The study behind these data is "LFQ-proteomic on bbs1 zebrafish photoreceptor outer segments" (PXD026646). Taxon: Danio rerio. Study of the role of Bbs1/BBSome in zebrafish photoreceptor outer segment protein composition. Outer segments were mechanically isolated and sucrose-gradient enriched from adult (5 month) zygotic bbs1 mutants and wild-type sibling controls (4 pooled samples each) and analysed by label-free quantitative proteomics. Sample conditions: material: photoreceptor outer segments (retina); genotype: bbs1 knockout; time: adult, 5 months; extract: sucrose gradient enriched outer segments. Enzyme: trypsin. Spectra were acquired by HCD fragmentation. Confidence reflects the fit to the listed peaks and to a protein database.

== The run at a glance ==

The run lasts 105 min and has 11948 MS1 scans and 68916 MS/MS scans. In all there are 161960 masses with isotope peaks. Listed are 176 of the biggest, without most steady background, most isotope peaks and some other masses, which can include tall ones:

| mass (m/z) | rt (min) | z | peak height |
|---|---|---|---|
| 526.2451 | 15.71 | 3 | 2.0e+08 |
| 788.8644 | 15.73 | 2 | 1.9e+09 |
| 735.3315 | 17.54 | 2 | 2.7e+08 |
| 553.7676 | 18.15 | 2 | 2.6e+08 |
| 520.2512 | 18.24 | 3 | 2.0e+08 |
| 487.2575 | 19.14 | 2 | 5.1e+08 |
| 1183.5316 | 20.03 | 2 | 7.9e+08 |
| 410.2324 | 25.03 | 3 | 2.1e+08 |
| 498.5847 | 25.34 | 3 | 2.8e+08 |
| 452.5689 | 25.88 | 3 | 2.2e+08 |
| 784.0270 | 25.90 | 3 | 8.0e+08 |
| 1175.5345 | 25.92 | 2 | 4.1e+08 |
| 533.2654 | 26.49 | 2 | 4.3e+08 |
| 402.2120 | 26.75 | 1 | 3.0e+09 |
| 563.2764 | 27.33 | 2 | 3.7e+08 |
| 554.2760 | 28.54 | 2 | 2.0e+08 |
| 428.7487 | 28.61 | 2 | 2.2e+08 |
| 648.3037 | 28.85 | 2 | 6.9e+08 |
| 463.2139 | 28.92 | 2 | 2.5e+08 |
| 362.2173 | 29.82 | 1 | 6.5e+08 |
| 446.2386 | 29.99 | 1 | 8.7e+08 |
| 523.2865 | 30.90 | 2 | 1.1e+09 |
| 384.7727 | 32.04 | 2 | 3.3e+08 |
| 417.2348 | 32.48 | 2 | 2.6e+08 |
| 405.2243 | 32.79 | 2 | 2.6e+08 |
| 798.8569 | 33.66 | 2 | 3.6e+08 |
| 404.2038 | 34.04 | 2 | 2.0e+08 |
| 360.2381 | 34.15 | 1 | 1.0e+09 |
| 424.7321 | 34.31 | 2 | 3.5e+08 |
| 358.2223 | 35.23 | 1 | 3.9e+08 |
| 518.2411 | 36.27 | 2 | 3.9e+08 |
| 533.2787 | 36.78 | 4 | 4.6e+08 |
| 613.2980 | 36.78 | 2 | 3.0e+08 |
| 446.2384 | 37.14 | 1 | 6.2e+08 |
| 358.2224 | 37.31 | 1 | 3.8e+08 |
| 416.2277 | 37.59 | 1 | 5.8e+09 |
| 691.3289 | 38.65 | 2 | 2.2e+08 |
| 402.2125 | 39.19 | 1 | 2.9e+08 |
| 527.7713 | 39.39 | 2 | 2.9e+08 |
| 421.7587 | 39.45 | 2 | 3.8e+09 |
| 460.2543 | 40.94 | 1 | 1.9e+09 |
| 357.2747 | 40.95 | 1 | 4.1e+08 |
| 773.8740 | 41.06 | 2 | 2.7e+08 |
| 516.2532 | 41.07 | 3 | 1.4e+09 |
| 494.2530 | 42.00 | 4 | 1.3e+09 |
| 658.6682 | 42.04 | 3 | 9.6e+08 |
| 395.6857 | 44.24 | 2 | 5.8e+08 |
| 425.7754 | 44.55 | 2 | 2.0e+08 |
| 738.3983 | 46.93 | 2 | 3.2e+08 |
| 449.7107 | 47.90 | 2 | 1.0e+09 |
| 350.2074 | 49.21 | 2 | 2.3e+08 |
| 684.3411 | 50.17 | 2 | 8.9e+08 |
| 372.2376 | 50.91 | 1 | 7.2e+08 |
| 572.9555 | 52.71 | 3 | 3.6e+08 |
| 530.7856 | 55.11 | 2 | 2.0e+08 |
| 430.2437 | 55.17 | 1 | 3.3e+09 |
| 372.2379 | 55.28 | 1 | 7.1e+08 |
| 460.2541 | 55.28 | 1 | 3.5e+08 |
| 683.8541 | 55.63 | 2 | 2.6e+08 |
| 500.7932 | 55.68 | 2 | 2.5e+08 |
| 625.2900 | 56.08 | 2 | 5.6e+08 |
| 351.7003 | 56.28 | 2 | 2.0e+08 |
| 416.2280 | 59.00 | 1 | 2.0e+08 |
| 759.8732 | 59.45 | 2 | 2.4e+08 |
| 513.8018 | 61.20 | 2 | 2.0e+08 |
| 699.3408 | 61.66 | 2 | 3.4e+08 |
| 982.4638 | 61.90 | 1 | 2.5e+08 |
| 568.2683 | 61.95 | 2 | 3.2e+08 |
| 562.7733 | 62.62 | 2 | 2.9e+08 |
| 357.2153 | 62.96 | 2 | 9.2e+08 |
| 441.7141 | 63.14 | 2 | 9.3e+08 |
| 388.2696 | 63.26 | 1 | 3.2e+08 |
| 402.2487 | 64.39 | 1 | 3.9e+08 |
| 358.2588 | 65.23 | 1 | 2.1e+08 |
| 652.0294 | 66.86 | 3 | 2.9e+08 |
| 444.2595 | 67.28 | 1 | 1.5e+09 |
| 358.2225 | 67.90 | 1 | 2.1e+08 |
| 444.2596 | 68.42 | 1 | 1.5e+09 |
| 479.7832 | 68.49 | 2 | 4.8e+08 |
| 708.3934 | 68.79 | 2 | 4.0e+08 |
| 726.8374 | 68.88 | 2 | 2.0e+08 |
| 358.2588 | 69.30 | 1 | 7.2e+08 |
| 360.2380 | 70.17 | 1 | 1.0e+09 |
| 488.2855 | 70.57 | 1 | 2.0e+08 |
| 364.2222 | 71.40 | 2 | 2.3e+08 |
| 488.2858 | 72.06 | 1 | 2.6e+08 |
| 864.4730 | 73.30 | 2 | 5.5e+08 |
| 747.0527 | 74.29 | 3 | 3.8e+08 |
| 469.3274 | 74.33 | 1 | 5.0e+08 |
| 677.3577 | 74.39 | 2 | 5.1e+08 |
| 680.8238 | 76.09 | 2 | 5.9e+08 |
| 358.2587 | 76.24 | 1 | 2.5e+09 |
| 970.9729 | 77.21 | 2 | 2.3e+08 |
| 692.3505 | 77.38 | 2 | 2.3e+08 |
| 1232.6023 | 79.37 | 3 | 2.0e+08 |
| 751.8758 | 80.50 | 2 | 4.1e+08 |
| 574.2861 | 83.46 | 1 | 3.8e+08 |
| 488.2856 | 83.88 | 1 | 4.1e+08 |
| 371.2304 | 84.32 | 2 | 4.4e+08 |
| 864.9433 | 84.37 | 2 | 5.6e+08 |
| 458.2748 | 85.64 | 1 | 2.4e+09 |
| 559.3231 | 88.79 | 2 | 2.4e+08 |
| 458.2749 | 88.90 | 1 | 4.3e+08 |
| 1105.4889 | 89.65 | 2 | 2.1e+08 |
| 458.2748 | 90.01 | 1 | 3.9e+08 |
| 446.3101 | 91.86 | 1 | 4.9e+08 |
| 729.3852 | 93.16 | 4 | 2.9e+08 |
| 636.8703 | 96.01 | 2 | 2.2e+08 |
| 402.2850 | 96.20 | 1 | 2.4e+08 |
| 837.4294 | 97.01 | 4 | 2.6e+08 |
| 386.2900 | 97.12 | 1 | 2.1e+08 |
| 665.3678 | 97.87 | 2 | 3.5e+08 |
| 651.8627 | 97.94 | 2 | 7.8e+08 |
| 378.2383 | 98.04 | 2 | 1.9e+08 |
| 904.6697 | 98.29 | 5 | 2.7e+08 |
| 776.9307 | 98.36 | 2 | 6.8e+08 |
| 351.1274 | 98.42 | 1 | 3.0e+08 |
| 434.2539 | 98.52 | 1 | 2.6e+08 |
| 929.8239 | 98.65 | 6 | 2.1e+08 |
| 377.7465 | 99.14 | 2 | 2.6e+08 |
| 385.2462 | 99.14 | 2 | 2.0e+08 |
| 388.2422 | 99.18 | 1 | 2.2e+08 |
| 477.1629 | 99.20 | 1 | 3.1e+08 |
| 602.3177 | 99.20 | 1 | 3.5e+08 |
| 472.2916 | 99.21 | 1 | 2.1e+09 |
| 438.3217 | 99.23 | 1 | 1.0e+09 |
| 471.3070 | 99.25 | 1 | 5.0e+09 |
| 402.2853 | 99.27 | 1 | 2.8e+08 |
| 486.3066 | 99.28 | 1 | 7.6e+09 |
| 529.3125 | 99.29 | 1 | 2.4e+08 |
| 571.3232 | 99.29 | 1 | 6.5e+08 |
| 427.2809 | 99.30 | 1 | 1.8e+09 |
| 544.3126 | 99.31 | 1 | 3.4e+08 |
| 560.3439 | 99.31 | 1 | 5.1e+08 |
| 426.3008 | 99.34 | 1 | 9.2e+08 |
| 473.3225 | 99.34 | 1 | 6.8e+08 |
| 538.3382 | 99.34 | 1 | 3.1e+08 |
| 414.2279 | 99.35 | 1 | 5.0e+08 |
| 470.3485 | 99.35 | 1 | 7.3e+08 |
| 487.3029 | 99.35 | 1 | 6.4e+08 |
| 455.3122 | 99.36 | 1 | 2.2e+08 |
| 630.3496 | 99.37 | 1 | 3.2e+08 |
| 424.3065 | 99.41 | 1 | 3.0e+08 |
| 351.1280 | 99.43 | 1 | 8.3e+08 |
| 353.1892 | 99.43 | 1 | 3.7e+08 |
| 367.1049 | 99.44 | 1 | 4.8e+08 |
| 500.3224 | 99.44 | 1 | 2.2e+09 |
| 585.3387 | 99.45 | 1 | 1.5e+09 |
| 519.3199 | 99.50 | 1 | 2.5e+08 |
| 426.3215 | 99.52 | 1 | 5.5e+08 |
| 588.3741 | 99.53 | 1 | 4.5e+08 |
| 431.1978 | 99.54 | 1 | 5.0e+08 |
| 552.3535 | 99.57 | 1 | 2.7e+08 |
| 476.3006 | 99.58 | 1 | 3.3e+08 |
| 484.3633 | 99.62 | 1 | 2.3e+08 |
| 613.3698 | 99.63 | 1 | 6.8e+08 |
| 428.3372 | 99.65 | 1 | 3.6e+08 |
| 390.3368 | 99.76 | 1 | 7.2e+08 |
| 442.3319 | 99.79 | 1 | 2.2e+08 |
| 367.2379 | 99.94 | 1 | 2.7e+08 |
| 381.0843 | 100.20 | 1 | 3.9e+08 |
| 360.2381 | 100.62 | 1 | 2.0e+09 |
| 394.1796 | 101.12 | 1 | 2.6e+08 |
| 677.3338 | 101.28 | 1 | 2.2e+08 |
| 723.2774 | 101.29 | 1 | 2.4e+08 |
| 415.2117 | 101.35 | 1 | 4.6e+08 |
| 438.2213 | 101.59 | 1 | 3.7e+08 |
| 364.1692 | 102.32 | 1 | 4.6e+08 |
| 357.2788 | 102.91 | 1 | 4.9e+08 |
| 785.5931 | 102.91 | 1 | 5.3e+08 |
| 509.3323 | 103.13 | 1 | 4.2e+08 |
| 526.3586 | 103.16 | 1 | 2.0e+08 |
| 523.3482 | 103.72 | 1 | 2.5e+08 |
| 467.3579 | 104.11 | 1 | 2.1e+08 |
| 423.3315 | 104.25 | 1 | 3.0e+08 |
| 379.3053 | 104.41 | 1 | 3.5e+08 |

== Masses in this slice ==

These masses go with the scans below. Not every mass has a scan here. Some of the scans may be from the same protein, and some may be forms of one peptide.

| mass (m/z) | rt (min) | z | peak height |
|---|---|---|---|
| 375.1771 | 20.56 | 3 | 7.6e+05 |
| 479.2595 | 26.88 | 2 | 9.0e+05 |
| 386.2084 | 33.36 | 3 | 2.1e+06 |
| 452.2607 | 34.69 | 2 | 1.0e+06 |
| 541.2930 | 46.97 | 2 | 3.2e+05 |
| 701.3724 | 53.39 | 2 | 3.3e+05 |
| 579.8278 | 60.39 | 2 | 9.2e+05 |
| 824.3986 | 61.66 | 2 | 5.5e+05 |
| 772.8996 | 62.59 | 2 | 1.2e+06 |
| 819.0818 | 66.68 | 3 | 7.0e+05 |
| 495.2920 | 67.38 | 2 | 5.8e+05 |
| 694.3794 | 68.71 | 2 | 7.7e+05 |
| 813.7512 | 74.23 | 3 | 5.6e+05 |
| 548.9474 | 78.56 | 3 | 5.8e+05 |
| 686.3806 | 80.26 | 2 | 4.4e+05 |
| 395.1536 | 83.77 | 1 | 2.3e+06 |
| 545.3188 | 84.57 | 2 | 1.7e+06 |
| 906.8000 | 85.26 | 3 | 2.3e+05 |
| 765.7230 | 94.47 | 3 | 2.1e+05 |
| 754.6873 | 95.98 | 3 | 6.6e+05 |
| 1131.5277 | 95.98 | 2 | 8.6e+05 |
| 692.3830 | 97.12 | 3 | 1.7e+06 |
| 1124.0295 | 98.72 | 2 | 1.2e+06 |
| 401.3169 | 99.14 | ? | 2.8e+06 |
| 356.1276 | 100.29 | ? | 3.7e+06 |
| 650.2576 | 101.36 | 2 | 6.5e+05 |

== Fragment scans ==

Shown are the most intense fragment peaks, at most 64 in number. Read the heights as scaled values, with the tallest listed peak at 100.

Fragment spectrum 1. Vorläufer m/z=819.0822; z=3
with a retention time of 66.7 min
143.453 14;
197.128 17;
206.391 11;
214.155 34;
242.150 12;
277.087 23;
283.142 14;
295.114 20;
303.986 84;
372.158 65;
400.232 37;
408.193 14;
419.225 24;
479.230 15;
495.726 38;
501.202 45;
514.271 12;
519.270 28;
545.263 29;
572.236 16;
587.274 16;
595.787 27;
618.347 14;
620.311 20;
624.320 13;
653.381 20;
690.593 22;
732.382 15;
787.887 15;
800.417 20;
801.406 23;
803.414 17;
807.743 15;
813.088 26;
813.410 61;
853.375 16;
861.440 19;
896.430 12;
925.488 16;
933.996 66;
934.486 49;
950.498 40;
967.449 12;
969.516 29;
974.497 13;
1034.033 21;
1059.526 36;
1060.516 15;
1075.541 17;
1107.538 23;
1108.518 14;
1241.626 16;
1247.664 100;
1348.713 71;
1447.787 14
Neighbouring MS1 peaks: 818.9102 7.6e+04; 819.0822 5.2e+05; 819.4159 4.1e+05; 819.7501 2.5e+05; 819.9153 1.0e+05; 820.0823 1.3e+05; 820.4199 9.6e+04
Assigned peaks: 618.35 = y5+, 732.38 = y6+ +N, 803.41 = y7+ +A, 950.50 = y8+ +F, 1247.66 = y11+ +PTV, 1348.71 = y12+ +T, 1447.79 = y13+ +V, 934.00 = y17++, 969.52 = y18++ +A, 1034.03 = y19++ +E, 242.15 = b2+ +QL, 1107.54 = b10+, 925.49 = y17-NH3++, 372.16 = b3-NH3+, 501.20 = b4-NH3+, 572.24 = b5-NH3+, 853.38 = b8-H2O+, 495.73 = b9-H2O++, 545.26 = b10-H2O++, 595.79 = b11-H2O++, 1241.63 = b12-CH4SO+, 214.16 = a2+, 813.09 = precursor-H2O+++, 813.41 = precursor-NH3+++, 277.09 = int M[Oxidation]E, 283.14 = int PAN, 519.27 = int PANHV
What it could be:
- QLM[Oxidation]EAPANHVTPTVFANTIEQK (very high)

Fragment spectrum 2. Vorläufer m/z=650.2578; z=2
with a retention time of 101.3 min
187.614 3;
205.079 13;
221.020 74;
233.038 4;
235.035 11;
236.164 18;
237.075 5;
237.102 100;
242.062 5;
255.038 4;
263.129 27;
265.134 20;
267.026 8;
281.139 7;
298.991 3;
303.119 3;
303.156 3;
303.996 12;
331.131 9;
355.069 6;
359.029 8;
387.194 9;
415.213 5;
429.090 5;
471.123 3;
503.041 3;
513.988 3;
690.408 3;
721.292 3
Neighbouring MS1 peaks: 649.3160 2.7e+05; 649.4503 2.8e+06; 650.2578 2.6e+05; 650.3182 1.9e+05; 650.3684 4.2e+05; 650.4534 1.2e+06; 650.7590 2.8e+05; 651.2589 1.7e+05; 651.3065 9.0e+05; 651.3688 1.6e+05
Assigned peaks: none
What it could be: no reliable match

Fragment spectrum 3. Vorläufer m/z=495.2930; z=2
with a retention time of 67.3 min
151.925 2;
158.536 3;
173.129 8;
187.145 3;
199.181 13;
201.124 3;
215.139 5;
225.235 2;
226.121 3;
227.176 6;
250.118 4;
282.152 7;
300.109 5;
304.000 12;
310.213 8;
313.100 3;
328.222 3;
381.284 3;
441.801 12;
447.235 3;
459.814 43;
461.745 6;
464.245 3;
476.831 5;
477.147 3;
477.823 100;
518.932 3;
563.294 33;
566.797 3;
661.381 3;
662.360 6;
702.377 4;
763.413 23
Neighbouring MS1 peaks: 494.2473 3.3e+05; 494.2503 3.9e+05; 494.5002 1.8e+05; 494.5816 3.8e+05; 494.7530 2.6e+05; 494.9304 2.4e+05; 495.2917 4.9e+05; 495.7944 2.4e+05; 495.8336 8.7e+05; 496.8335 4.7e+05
Assigned peaks: 563.29 = y5+, 282.15 = y5++, 662.36 = y6+ +V, 763.41 = y7+ +T, 227.18 = b2+ +IL, 328.22 = b3+ +T, 310.21 = b3-H2O+, 199.18 = a2+
What it could be:
- ILTVPFSGR (low)

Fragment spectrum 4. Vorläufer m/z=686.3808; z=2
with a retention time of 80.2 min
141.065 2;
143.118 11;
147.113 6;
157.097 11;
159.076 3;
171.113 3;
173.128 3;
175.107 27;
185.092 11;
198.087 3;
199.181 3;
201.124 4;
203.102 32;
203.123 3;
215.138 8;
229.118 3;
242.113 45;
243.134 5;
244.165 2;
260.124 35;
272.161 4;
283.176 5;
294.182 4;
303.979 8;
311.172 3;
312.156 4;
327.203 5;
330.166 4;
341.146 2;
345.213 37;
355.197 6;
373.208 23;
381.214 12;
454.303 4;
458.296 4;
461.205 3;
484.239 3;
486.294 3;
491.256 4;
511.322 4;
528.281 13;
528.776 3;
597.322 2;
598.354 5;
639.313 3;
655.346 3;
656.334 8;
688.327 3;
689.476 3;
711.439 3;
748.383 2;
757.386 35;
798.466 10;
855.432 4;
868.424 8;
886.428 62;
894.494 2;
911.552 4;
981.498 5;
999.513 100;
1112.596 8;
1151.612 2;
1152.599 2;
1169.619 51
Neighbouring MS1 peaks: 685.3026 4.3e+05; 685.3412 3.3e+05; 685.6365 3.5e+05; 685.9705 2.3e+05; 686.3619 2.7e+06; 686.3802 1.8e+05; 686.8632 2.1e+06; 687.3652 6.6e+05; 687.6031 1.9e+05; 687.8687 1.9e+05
Assigned peaks: 147.11 = y1+ +K, 454.30 = y4+ +PPL, 511.32 = y5+ +G, 598.35 = y6+ +S, 711.44 = y7+ +L, 798.47 = y8+ +S, 911.55 = y9+ +L, 201.12 = b2+ +LS, 330.17 = b3+ +E, 461.21 = b4+ +M, 312.16 = b3-H2O+, 173.13 = a2+
What it could be:
- LSEMLSLSGPPLK (high)
Another precursor seems to contribute: TTGIIETQFSFK, charge 2, m/z 686.36; its peaks: 203.10 = b2+, 260.12 = b3+, 294.18 = y2+, 373.21 = b4+, 381.21 = y3+, 486.29 = b5+, 528.28 = y4+, 757.39 = y6+, 886.43 = y7+, 999.51 = y8+, 1112.60 = y9+, 1169.62 = y10+

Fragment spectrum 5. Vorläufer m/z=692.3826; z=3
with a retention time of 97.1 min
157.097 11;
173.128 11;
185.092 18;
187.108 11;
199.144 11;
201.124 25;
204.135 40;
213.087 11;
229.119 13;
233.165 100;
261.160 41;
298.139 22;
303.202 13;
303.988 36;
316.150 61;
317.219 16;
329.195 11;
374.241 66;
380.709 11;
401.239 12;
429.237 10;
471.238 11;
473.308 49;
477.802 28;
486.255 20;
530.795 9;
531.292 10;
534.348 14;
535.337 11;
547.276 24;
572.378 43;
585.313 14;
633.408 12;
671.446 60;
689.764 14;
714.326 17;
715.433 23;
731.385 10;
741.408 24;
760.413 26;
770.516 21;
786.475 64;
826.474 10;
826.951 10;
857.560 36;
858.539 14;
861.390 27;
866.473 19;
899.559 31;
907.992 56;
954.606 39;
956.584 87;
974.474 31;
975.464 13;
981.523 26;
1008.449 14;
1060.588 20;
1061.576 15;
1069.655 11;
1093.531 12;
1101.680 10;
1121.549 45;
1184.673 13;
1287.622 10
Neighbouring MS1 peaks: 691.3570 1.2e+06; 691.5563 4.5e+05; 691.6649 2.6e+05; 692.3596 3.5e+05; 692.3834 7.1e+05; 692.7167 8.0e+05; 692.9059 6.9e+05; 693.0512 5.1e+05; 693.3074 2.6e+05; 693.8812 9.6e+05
Assigned peaks: 204.14 = y2+ +GK, 317.22 = y3+ +L, 374.24 = y4+ +G, 473.31 = y5+ +V, 572.38 = y6+ +V, 671.45 = y7+ +V, 770.52 = y8+ +V, 857.56 = y9+ +S, 954.61 = y10+ +P, 477.80 = y10++, 1101.68 = y11+ +F, 741.41 = y14++ +HQD, 826.47 = y16++ +GL, 907.99 = y17++ +Y, 981.52 = y18++ +F, 261.16 = b2+ +IF, 731.39 = b6+, 974.47 = b8+ +QD, 1121.55 = b9+ +F, 187.11 = y2-NH3+, 1287.62 = b11-H2O+, 233.17 = a2+, 157.10 = int VG, 185.09 = int PS, 199.14 = int VV, 471.24 = int YGLH
What it could be:
- IFYGLHQDFPSVVVVGLGK (very high)
Another precursor seems to contribute: LSDLGLAVEIAVGK, charge 2, m/z 692.91; its peaks: 201.12 = b2+, 303.20 = y3+, 316.15 = b3+, 429.24 = b4+, 486.26 = b5+, 715.43 = y7+, 786.48 = y8+, 899.56 = y9+, 956.58 = y10+

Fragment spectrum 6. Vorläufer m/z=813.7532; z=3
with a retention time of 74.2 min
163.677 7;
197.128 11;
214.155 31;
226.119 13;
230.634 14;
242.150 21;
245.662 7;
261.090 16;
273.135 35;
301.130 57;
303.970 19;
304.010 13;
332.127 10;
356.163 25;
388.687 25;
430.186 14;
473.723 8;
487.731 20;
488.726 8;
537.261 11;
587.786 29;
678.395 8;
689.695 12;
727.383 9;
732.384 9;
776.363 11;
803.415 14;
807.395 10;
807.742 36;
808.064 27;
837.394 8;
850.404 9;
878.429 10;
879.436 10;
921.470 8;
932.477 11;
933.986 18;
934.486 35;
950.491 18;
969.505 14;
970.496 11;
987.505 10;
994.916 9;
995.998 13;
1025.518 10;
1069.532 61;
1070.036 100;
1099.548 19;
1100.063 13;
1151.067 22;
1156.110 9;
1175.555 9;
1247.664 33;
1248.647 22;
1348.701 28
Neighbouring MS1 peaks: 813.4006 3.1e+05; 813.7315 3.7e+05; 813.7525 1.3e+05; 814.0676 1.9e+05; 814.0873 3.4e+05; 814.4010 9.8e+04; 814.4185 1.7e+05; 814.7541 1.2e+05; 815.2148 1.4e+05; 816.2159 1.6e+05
Relative to scan 1, the neutral mass is about 15.99 Da lighter. Shared peaks include scan 1's b2+, y6+, y7+, y8+, y11+, y12+, y17++ and y18++.
Assigned peaks: 732.38 = y6+, 803.42 = y7+ +A, 950.49 = y8+ +F, 1247.66 = y11+ +PTV, 1348.70 = y12+ +T, 933.99 = y17++, 969.51 = y18++ +A, 1099.55 = y20++ +ME, 242.15 = b2+ +QL, 932.48 = y8-H2O+, 1025.52 = y19-NH3++, 356.16 = b3-NH3+, 837.39 = b8-H2O+, 487.73 = b9-H2O++, 537.26 = b10-H2O++, 1175.56 = b11-NH3+, 587.79 = b11-H2O++, 214.16 = a2+, 807.74 = precursor-H2O+++, 808.06 = precursor-NH3+++, 332.13 = int MEA, 934.49 = y17++ 13C
What it could be:
- QLMEAPANHVTPTVFANTIEQK (high)

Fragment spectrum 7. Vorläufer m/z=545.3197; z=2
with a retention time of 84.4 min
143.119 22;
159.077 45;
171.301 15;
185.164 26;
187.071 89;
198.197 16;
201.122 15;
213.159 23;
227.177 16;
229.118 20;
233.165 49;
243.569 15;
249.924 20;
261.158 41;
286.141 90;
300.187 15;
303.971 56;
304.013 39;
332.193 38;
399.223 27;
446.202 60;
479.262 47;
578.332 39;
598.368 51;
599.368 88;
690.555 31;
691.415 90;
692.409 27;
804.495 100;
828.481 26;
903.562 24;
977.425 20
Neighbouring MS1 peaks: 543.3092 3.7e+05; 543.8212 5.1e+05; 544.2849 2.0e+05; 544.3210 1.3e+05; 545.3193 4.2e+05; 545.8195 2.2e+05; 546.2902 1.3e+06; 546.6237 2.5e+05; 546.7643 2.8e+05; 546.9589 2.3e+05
Assigned peaks: 261.16 = y2+ +NK, 332.19 = y3+ +A, 479.26 = y4+ +F, 578.33 = y5+ +V, 691.42 = y6+ +L, 804.50 = y7+ +L, 903.56 = y8+ +V, 187.07 = b2+ +DA, 286.14 = b3+ +V, 399.22 = b4+ +L, 159.08 = a2+, 185.16 = int VL-CO, 213.16 = int VL, 227.18 = int LL
What it could be:
- DAVLLVFANK (very high)

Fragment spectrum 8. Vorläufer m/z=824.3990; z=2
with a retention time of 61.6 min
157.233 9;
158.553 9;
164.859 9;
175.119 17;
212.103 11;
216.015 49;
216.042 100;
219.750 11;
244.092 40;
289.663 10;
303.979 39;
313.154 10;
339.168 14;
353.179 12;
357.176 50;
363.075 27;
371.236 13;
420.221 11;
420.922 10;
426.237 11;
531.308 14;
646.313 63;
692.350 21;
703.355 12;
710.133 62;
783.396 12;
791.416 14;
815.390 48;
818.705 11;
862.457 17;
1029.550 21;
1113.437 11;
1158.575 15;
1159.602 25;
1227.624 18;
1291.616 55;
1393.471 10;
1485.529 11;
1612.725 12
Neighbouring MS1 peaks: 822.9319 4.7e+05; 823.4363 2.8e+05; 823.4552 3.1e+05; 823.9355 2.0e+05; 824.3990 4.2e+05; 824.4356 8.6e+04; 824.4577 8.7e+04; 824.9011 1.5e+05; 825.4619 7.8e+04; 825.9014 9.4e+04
Assigned peaks: 692.35 = y6+, 791.42 = y7+ +V, 862.46 = y8+ +A, 1291.62 = y12+, 646.31 = y12++, 244.09 = b2+ +QD, 357.18 = b3+ +L, 1227.62 = y12-CH4SO+, 339.17 = b3-H2O+, 815.39 = precursor-H2O++
What it could be:
- QDLPNAM[Oxidation]AVSELTDK (high)

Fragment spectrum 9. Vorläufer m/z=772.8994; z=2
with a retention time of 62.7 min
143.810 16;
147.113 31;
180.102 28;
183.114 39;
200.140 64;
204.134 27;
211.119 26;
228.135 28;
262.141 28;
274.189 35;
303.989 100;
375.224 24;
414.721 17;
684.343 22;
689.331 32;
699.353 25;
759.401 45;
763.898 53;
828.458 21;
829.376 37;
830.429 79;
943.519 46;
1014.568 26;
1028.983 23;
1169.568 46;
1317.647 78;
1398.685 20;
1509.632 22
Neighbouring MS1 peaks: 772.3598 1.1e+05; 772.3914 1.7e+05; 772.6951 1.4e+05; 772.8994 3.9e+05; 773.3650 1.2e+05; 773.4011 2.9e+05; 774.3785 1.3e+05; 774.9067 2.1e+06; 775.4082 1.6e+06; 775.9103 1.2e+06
Assigned peaks: 147.11 = y1+ +K, 204.13 = y2+ +G, 759.40 = y7+, 830.43 = y8+ +A, 943.52 = y9+ +L, 1014.57 = y10+ +A, 1317.65 = y13+ +TDS, 228.14 = b2+ +QV, 1398.69 = b14+, 200.14 = a2+, 763.90 = precursor-H2O++
What it could be:
- QVTDSALADLNNVGK (very high)

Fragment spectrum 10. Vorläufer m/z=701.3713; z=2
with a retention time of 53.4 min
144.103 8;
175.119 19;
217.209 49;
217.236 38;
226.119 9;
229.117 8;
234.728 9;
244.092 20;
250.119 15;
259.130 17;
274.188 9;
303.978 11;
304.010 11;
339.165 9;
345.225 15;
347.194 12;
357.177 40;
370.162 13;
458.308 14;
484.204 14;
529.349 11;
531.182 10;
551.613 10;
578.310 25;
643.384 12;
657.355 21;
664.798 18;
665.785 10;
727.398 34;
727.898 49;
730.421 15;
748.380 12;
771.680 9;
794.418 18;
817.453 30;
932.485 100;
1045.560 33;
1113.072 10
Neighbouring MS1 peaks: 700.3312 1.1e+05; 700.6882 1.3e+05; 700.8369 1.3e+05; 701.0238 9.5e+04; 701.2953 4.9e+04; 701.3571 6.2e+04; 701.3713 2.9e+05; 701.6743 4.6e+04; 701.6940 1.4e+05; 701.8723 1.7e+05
Assigned peaks: 175.12 = y1+ +R, 274.19 = y2+ +V, 345.23 = y3+ +A, 458.31 = y4+ +L, 529.35 = y5+ +A, 643.38 = y6+ +N, 730.42 = y7+ +S, 817.45 = y8+ +S, 932.49 = y9+ +D, 1045.56 = y10+ +L, 229.12 = b2+ +LD, 357.18 = b3+ +Q, 578.31 = y11-H2O++, 339.17 = b3-H2O+, 244.09 = int DQ
What it could be:
- LDQLDSSNALAVR (very high)

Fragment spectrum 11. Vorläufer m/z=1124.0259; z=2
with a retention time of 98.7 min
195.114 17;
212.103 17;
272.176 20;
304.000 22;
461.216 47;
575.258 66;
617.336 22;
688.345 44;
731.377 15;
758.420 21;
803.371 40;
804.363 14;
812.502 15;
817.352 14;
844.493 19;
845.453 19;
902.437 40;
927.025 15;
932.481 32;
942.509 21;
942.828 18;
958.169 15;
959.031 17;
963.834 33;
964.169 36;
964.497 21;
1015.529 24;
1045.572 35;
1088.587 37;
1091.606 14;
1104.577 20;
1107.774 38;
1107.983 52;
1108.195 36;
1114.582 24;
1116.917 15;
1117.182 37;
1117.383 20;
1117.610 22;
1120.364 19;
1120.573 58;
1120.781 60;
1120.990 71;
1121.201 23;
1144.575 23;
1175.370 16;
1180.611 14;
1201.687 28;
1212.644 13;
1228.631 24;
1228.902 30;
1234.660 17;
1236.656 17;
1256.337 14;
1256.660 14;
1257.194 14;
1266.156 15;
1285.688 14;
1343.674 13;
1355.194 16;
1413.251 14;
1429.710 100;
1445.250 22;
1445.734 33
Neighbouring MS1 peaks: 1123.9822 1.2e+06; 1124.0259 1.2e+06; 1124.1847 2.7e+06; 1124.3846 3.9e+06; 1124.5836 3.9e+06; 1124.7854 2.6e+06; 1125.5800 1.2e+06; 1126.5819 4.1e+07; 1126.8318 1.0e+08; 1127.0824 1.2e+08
Assigned peaks: 617.34 = y5+, 731.38 = y6+ +N, 1088.59 = y9+ +PFL, 1429.71 = y12+ +PED, 817.35 = b6+, 272.18 = a2+
What it could be:
- WIEEC[Carbamidomethyl]VPEDPFLNPELMK at M+1 (low)

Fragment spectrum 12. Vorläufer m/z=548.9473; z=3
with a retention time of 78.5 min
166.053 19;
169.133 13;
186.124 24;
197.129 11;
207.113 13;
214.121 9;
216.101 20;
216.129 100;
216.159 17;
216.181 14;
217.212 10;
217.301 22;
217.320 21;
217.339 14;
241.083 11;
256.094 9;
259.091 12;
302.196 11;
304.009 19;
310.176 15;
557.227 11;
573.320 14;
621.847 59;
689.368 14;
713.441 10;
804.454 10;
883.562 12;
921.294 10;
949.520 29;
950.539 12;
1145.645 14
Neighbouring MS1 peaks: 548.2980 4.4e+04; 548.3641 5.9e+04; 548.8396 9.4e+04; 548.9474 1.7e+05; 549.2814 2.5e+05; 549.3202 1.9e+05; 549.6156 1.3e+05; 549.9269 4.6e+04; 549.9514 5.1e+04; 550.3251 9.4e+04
Assigned peaks: 310.18 = y2+ +YK, 689.37 = y5+ +ELH, 949.52 = y7+ +FL, 1145.65 = y9+ +PV, 573.32 = y9++, 621.85 = y10++ +P, 256.09 = b3-H2O+
What it could be:
- GSEEPPVFLELHYK (high)

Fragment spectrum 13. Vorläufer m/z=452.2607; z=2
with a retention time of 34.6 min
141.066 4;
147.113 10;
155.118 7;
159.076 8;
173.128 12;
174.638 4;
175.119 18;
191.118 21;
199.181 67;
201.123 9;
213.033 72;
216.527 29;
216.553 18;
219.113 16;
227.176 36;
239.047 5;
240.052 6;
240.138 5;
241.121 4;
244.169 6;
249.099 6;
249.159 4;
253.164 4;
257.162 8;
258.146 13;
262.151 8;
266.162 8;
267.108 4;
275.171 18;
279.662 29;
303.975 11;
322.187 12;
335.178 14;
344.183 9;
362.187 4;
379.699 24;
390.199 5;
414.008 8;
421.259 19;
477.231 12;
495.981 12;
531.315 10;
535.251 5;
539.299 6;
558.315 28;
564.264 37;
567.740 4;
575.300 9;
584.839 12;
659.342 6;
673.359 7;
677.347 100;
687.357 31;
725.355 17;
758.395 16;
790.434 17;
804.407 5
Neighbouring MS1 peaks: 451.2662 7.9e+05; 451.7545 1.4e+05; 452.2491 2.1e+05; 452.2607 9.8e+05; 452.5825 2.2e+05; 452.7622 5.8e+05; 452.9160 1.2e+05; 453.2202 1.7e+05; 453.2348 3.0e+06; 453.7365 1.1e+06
Assigned peaks: 147.11 = y1+ +K, 275.17 = y2+ +Q, 390.20 = y3+ +D, 477.23 = y4+ +S, 564.26 = y5+ +S, 677.35 = y6+ +L, 790.43 = y7+ +L, 227.18 = b2+ +LL, 257.16 = y2-H2O+, 258.15 = y2-NH3+, 659.34 = y6-H2O+, 199.18 = a2+
What it could be:
- LLLSSDQK (very high)
Another precursor seems to contribute: FAEHVFR, charge 2, m/z 453.23; its peaks: 175.12 = y1+, 219.11 = b2+, 322.19 = y2+, 421.26 = y3+, 558.32 = y4+, 687.36 = y5+, 758.40 = y6+

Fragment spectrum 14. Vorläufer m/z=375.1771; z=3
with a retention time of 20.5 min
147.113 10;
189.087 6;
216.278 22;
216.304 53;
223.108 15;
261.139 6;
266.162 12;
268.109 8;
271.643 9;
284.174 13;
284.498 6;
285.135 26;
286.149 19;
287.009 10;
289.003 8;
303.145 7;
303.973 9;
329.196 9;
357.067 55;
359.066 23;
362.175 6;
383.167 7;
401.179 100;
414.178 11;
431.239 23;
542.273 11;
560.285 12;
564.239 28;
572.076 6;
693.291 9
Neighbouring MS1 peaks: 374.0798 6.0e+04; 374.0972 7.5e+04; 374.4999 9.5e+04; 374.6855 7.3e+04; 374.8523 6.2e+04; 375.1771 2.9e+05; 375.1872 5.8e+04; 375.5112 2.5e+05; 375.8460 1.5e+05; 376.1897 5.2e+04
Assigned peaks: 147.11 = y1+ +K, 284.17 = y2+ +H, 431.24 = y3+ +F, 560.29 = y4+ +E, 362.18 = y5++ +Y, 286.15 = b2+ +RE, 401.18 = b3+ +D, 564.24 = b4+ +Y, 693.29 = b5+ +E, 266.16 = y2-H2O+, 542.27 = y4-H2O+, 271.64 = y4-H2O++, 383.17 = b3-H2O+, 285.14 = int FH, 414.18 = int EFH
What it could be:
- REDYEFHK (very high)

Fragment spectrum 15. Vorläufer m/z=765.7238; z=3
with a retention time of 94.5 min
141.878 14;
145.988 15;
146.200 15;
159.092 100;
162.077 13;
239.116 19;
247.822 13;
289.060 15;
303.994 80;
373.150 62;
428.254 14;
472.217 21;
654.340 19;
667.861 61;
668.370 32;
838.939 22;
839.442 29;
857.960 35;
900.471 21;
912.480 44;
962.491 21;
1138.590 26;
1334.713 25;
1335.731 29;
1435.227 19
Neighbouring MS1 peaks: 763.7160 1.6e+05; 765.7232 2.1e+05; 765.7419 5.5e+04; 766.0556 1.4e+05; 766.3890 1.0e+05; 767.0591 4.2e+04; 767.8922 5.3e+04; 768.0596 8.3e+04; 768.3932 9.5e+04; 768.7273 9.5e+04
Assigned peaks: 1138.59 = y11+, 1334.71 = y13+ +PV, 667.86 = y13++, 838.94 = y17++, 912.48 = y18++ +F, 373.15 = b3+ +DAW, 472.22 = b4+ +V, 159.09 = imm(W), 839.44 = y17++ 13C
What it could be:
- DAWVFGGIDPVSGAAVVHENVR (high)

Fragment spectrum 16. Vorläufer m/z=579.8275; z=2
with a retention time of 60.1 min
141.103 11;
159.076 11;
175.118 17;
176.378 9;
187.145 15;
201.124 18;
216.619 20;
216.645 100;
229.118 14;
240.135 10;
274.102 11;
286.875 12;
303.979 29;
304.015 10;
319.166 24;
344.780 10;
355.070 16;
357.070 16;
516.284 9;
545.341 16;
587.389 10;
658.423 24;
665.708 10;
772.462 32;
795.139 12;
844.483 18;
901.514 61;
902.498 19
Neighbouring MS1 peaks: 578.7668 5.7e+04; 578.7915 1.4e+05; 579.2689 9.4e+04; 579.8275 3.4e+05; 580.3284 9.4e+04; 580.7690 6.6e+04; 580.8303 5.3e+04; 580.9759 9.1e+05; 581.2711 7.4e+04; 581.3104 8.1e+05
Assigned peaks: 175.12 = y1+ +R, 587.39 = y5+, 658.42 = y6+ +A, 844.48 = y8+ +GE, 901.51 = y9+ +G, 159.08 = b2+ +GT, 240.14 = b3-H2O+
What it could be:
- GTVGGEALLSVR (very high)

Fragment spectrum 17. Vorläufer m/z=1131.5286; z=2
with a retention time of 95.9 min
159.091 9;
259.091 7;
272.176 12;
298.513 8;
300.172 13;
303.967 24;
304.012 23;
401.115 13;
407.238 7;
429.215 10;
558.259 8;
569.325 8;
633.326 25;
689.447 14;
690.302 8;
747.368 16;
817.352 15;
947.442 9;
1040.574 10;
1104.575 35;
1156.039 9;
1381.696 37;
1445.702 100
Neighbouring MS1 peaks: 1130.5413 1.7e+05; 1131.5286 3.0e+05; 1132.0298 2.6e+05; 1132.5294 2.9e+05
Assigned peaks: 407.24 = y3+ +LM[Oxidation]K, 633.33 = y5+ +PE, 747.37 = y6+ +N, 1104.58 = y9+ +PFL, 1445.70 = y12+ +PED, 300.17 = b2+ +WI, 429.22 = b3+ +E, 558.26 = b4+ +E, 817.35 = b6+ +C[Carbamidomethyl]V, 1040.57 = y9-CH4SO+, 1381.70 = y12-CH4SO+, 272.18 = a2+, 259.09 = int EE, 159.09 = imm(W)
What it could be:
- WIEEC[Carbamidomethyl]VPEDPFLNPELM[Oxidation]K (high)

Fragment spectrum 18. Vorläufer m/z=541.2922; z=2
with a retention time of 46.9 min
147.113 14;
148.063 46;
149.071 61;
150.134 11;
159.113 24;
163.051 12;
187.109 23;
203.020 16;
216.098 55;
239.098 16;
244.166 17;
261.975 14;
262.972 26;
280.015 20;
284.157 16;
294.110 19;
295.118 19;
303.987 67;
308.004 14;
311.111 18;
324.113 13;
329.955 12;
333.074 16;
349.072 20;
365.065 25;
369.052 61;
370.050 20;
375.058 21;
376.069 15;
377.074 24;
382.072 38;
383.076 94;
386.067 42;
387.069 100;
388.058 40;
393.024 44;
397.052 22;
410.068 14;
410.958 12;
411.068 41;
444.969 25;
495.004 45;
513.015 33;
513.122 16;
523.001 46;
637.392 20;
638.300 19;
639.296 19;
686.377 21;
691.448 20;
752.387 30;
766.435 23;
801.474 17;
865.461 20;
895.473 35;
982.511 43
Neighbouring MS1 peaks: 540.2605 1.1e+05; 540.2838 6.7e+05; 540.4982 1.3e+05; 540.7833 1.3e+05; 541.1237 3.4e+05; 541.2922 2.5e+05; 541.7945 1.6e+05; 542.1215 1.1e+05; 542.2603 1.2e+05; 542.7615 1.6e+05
Assigned peaks: 147.11 = y1+ +K, 637.39 = y5+, 766.44 = y6+ +E, 895.47 = y7+ +E, 982.51 = y8+ +S, 187.11 = b2+ +VS, 159.11 = a2+
What it could be:
- VSEEYTIIK (high)

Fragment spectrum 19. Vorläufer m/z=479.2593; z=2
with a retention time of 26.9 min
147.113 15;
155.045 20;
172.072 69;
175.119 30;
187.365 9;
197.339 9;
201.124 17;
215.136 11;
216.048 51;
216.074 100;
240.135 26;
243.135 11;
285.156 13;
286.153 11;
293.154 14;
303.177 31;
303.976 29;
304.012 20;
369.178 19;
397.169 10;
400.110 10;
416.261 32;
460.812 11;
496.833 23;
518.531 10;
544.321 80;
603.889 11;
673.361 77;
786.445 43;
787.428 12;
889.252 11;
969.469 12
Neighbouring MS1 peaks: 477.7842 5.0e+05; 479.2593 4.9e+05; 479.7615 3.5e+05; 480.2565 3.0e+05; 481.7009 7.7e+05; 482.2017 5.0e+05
Assigned peaks: 175.12 = y1+ +R, 303.18 = y2+ +Q, 416.26 = y3+ +I, 544.32 = y4+ +Q, 673.36 = y5+ +E, 786.45 = y6+ +L, 172.07 = b2+ +GN, 285.16 = b3+ +L, 286.15 = y2-NH3+, 155.05 = b2-NH3+, 397.17 = b4-NH3+, 243.14 = int LE
What it could be:
- GNLEQIQR (very high)

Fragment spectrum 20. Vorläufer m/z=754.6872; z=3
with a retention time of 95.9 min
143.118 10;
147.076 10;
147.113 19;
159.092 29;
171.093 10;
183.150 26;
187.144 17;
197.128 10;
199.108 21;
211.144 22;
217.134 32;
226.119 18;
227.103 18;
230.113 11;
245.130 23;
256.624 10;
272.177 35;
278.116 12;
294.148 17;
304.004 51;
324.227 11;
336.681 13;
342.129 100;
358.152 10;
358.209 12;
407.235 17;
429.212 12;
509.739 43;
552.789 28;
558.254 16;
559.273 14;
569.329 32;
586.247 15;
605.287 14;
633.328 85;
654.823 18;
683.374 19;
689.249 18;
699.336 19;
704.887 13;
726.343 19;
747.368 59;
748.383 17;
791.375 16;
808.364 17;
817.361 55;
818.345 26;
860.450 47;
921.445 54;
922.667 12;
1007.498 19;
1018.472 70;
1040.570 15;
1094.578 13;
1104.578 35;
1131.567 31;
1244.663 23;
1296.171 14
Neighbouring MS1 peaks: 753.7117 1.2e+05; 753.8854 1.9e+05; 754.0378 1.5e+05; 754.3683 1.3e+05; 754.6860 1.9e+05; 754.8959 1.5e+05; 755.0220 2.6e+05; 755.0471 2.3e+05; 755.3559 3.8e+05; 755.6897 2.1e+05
Same neutral mass as scan 17, in a different charge state and at about the same time. Shared peaks include scan 17's b3+, b4+, b6+, y3+, y5+, y6+ and y9+.
Assigned peaks: 147.11 = y1+ +K, 294.15 = y2+ +M[Oxidation], 407.24 = y3+ +L, 633.33 = y5+ +PE, 747.37 = y6+ +N, 860.45 = y7+ +L, 1104.58 = y9+ +PF, 552.79 = y9++, 429.21 = b3+ +WIE, 558.25 = b4+ +E, 817.36 = b6+ +C[Carbamidomethyl]V, 569.33 = y5-CH4SO+, 683.37 = y6-CH4SO+, 1040.57 = y9-CH4SO+, 272.18 = a2+, 342.13 = int PED, 358.21 = int PFL, 586.25 = int PEDPF, 699.34 = int PEDPFL, 159.09 = imm(W)
What it could be:
- WIEEC[Carbamidomethyl]VPEDPFLNPELM[Oxidation]K (very high)

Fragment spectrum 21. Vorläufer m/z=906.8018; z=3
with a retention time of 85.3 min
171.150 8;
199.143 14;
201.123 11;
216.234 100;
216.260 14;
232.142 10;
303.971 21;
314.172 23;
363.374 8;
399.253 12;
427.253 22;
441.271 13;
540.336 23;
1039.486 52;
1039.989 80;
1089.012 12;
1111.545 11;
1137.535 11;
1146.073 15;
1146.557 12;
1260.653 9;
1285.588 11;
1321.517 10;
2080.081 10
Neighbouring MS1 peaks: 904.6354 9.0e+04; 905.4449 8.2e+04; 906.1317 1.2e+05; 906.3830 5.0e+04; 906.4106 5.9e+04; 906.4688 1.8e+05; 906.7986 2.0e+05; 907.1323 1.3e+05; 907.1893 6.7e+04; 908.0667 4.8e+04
Assigned peaks: none
What it could be: no reliable match

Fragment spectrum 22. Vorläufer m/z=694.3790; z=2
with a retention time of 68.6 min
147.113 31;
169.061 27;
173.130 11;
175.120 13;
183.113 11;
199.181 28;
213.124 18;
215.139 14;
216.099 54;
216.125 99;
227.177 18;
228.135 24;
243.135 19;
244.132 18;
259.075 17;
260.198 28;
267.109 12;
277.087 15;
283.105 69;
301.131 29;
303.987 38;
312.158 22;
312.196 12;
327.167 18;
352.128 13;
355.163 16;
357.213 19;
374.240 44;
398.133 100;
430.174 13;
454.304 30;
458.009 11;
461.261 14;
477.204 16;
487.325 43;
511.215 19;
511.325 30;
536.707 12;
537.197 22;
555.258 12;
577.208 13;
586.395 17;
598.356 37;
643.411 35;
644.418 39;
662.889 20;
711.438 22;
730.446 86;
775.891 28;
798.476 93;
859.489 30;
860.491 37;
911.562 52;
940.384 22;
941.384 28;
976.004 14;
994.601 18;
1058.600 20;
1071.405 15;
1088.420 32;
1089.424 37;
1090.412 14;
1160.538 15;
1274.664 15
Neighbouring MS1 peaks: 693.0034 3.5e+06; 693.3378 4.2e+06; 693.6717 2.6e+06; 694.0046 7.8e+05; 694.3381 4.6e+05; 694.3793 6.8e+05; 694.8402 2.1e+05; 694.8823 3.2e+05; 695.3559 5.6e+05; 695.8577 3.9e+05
Against scan 4, this peptide measures about 16.00 Da heavier. Shared peaks include scan 4's y1+, y4+, y5+, y6+, y7+, y8+ and y9+. Shifted by that mass: that scan's b4+ to 477.20.
Assigned peaks: 147.11 = y1+ +K, 260.20 = y2+ +L, 454.30 = y4+ +PP, 511.33 = y5+ +G, 598.36 = y6+ +S, 711.44 = y7+ +L, 798.48 = y8+ +S, 911.56 = y9+ +L, 1058.60 = y10+ +M[Oxidation], 1274.66 = y12+ +SE, 477.20 = b4+, 994.60 = y10-CH4SO+, 183.11 = b2-H2O+, 312.16 = b3-H2O+, 173.13 = a2+
What it could be:
- LSEM[Oxidation]LSLSGPPLK (very high)

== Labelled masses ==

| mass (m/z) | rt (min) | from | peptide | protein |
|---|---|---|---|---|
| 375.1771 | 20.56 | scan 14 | REDYEFHK | sb:cb283 |
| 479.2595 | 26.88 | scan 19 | GNLEQIQR | ttyh3a |
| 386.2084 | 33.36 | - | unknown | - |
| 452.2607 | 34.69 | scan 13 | LLLSSDQK | hepacamb |
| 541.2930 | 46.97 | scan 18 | VSEEYTIIK | ttyh3a |
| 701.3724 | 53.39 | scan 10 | LDQLDSSNALAVR | naalad2 |
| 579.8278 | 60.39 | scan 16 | GTVGGEALLSVR | hepacamb |
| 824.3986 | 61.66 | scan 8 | QDLPNAM[Oxidation]AVSELTDK | a variant or close relative of arf2a |
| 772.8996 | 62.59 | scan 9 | QVTDSALADLNNVGK | lap3 |
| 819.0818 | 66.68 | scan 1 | QLM[Oxidation]EAPANHVTPTVFANTIEQK | lap3 |
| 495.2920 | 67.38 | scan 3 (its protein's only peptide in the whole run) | ILTVPFSGR (uncertain) | lgalslb, if the peptide is right (rests on one peptide) |
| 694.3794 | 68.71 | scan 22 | LSEM[Oxidation]LSLSGPPLK | lap3 |
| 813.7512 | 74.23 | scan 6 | QLMEAPANHVTPTVFANTIEQK | lap3 |
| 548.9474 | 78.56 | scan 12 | GSEEPPVFLELHYK | lap3 |
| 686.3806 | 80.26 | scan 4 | LSEMLSLSGPPLK | lap3 |
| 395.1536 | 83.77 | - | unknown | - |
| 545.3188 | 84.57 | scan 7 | DAVLLVFANK | arf2a |
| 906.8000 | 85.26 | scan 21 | unknown | - |
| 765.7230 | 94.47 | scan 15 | DAWVFGGIDPVSGAAVVHENVR | naalad2 |
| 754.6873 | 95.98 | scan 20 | WIEEC[Carbamidomethyl]VPEDPFLNPELM[Oxidation]K | gng13b |
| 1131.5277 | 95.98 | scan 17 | WIEEC[Carbamidomethyl]VPEDPFLNPELM[Oxidation]K | gng13b |
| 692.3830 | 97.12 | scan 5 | IFYGLHQDFPSVVVVGLGK | lap3 |
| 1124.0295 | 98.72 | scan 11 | WIEEC[Carbamidomethyl]VPEDPFLNPELMK at M+1 (uncertain) | gng13b, if the peptide is right |
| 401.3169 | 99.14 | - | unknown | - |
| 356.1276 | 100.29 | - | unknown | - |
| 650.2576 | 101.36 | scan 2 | unknown | - |

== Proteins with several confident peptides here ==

- Scans 1, 4, 5, 6, 9, 12 and 22: 5 peptides of Cytosol aminopeptidase (lap3, A2BIC6). These scans cover residues 65-77, 83-101, 199-220, 252-265 and 439-453 of its 517 residues.
- Scans 7 and 8: 2 peptides of ADP-ribosylation factor (arf2a, Q7ZUA0) or of its close relatives.
- Scans 10 and 15: 2 peptides of Glutamate carboxypeptidase 2 (naalad2, Q7ZUD9). These scans cover residues 366-387 and 636-648 of its 745 residues.
- Scans 13 and 16: 2 peptides of Hepatic and glial cell adhesion molecule b isoform 2 precursor (hepacamb, A0AB13A951). These scans cover residues 46-57 and 194-201 of its 428 residues.
- Scans 18 and 19: 2 peptides of Protein tweety homolog (ttyh3a, A0A8M3AY88). These scans cover residues 282-290 and 342-349 of its 527 residues.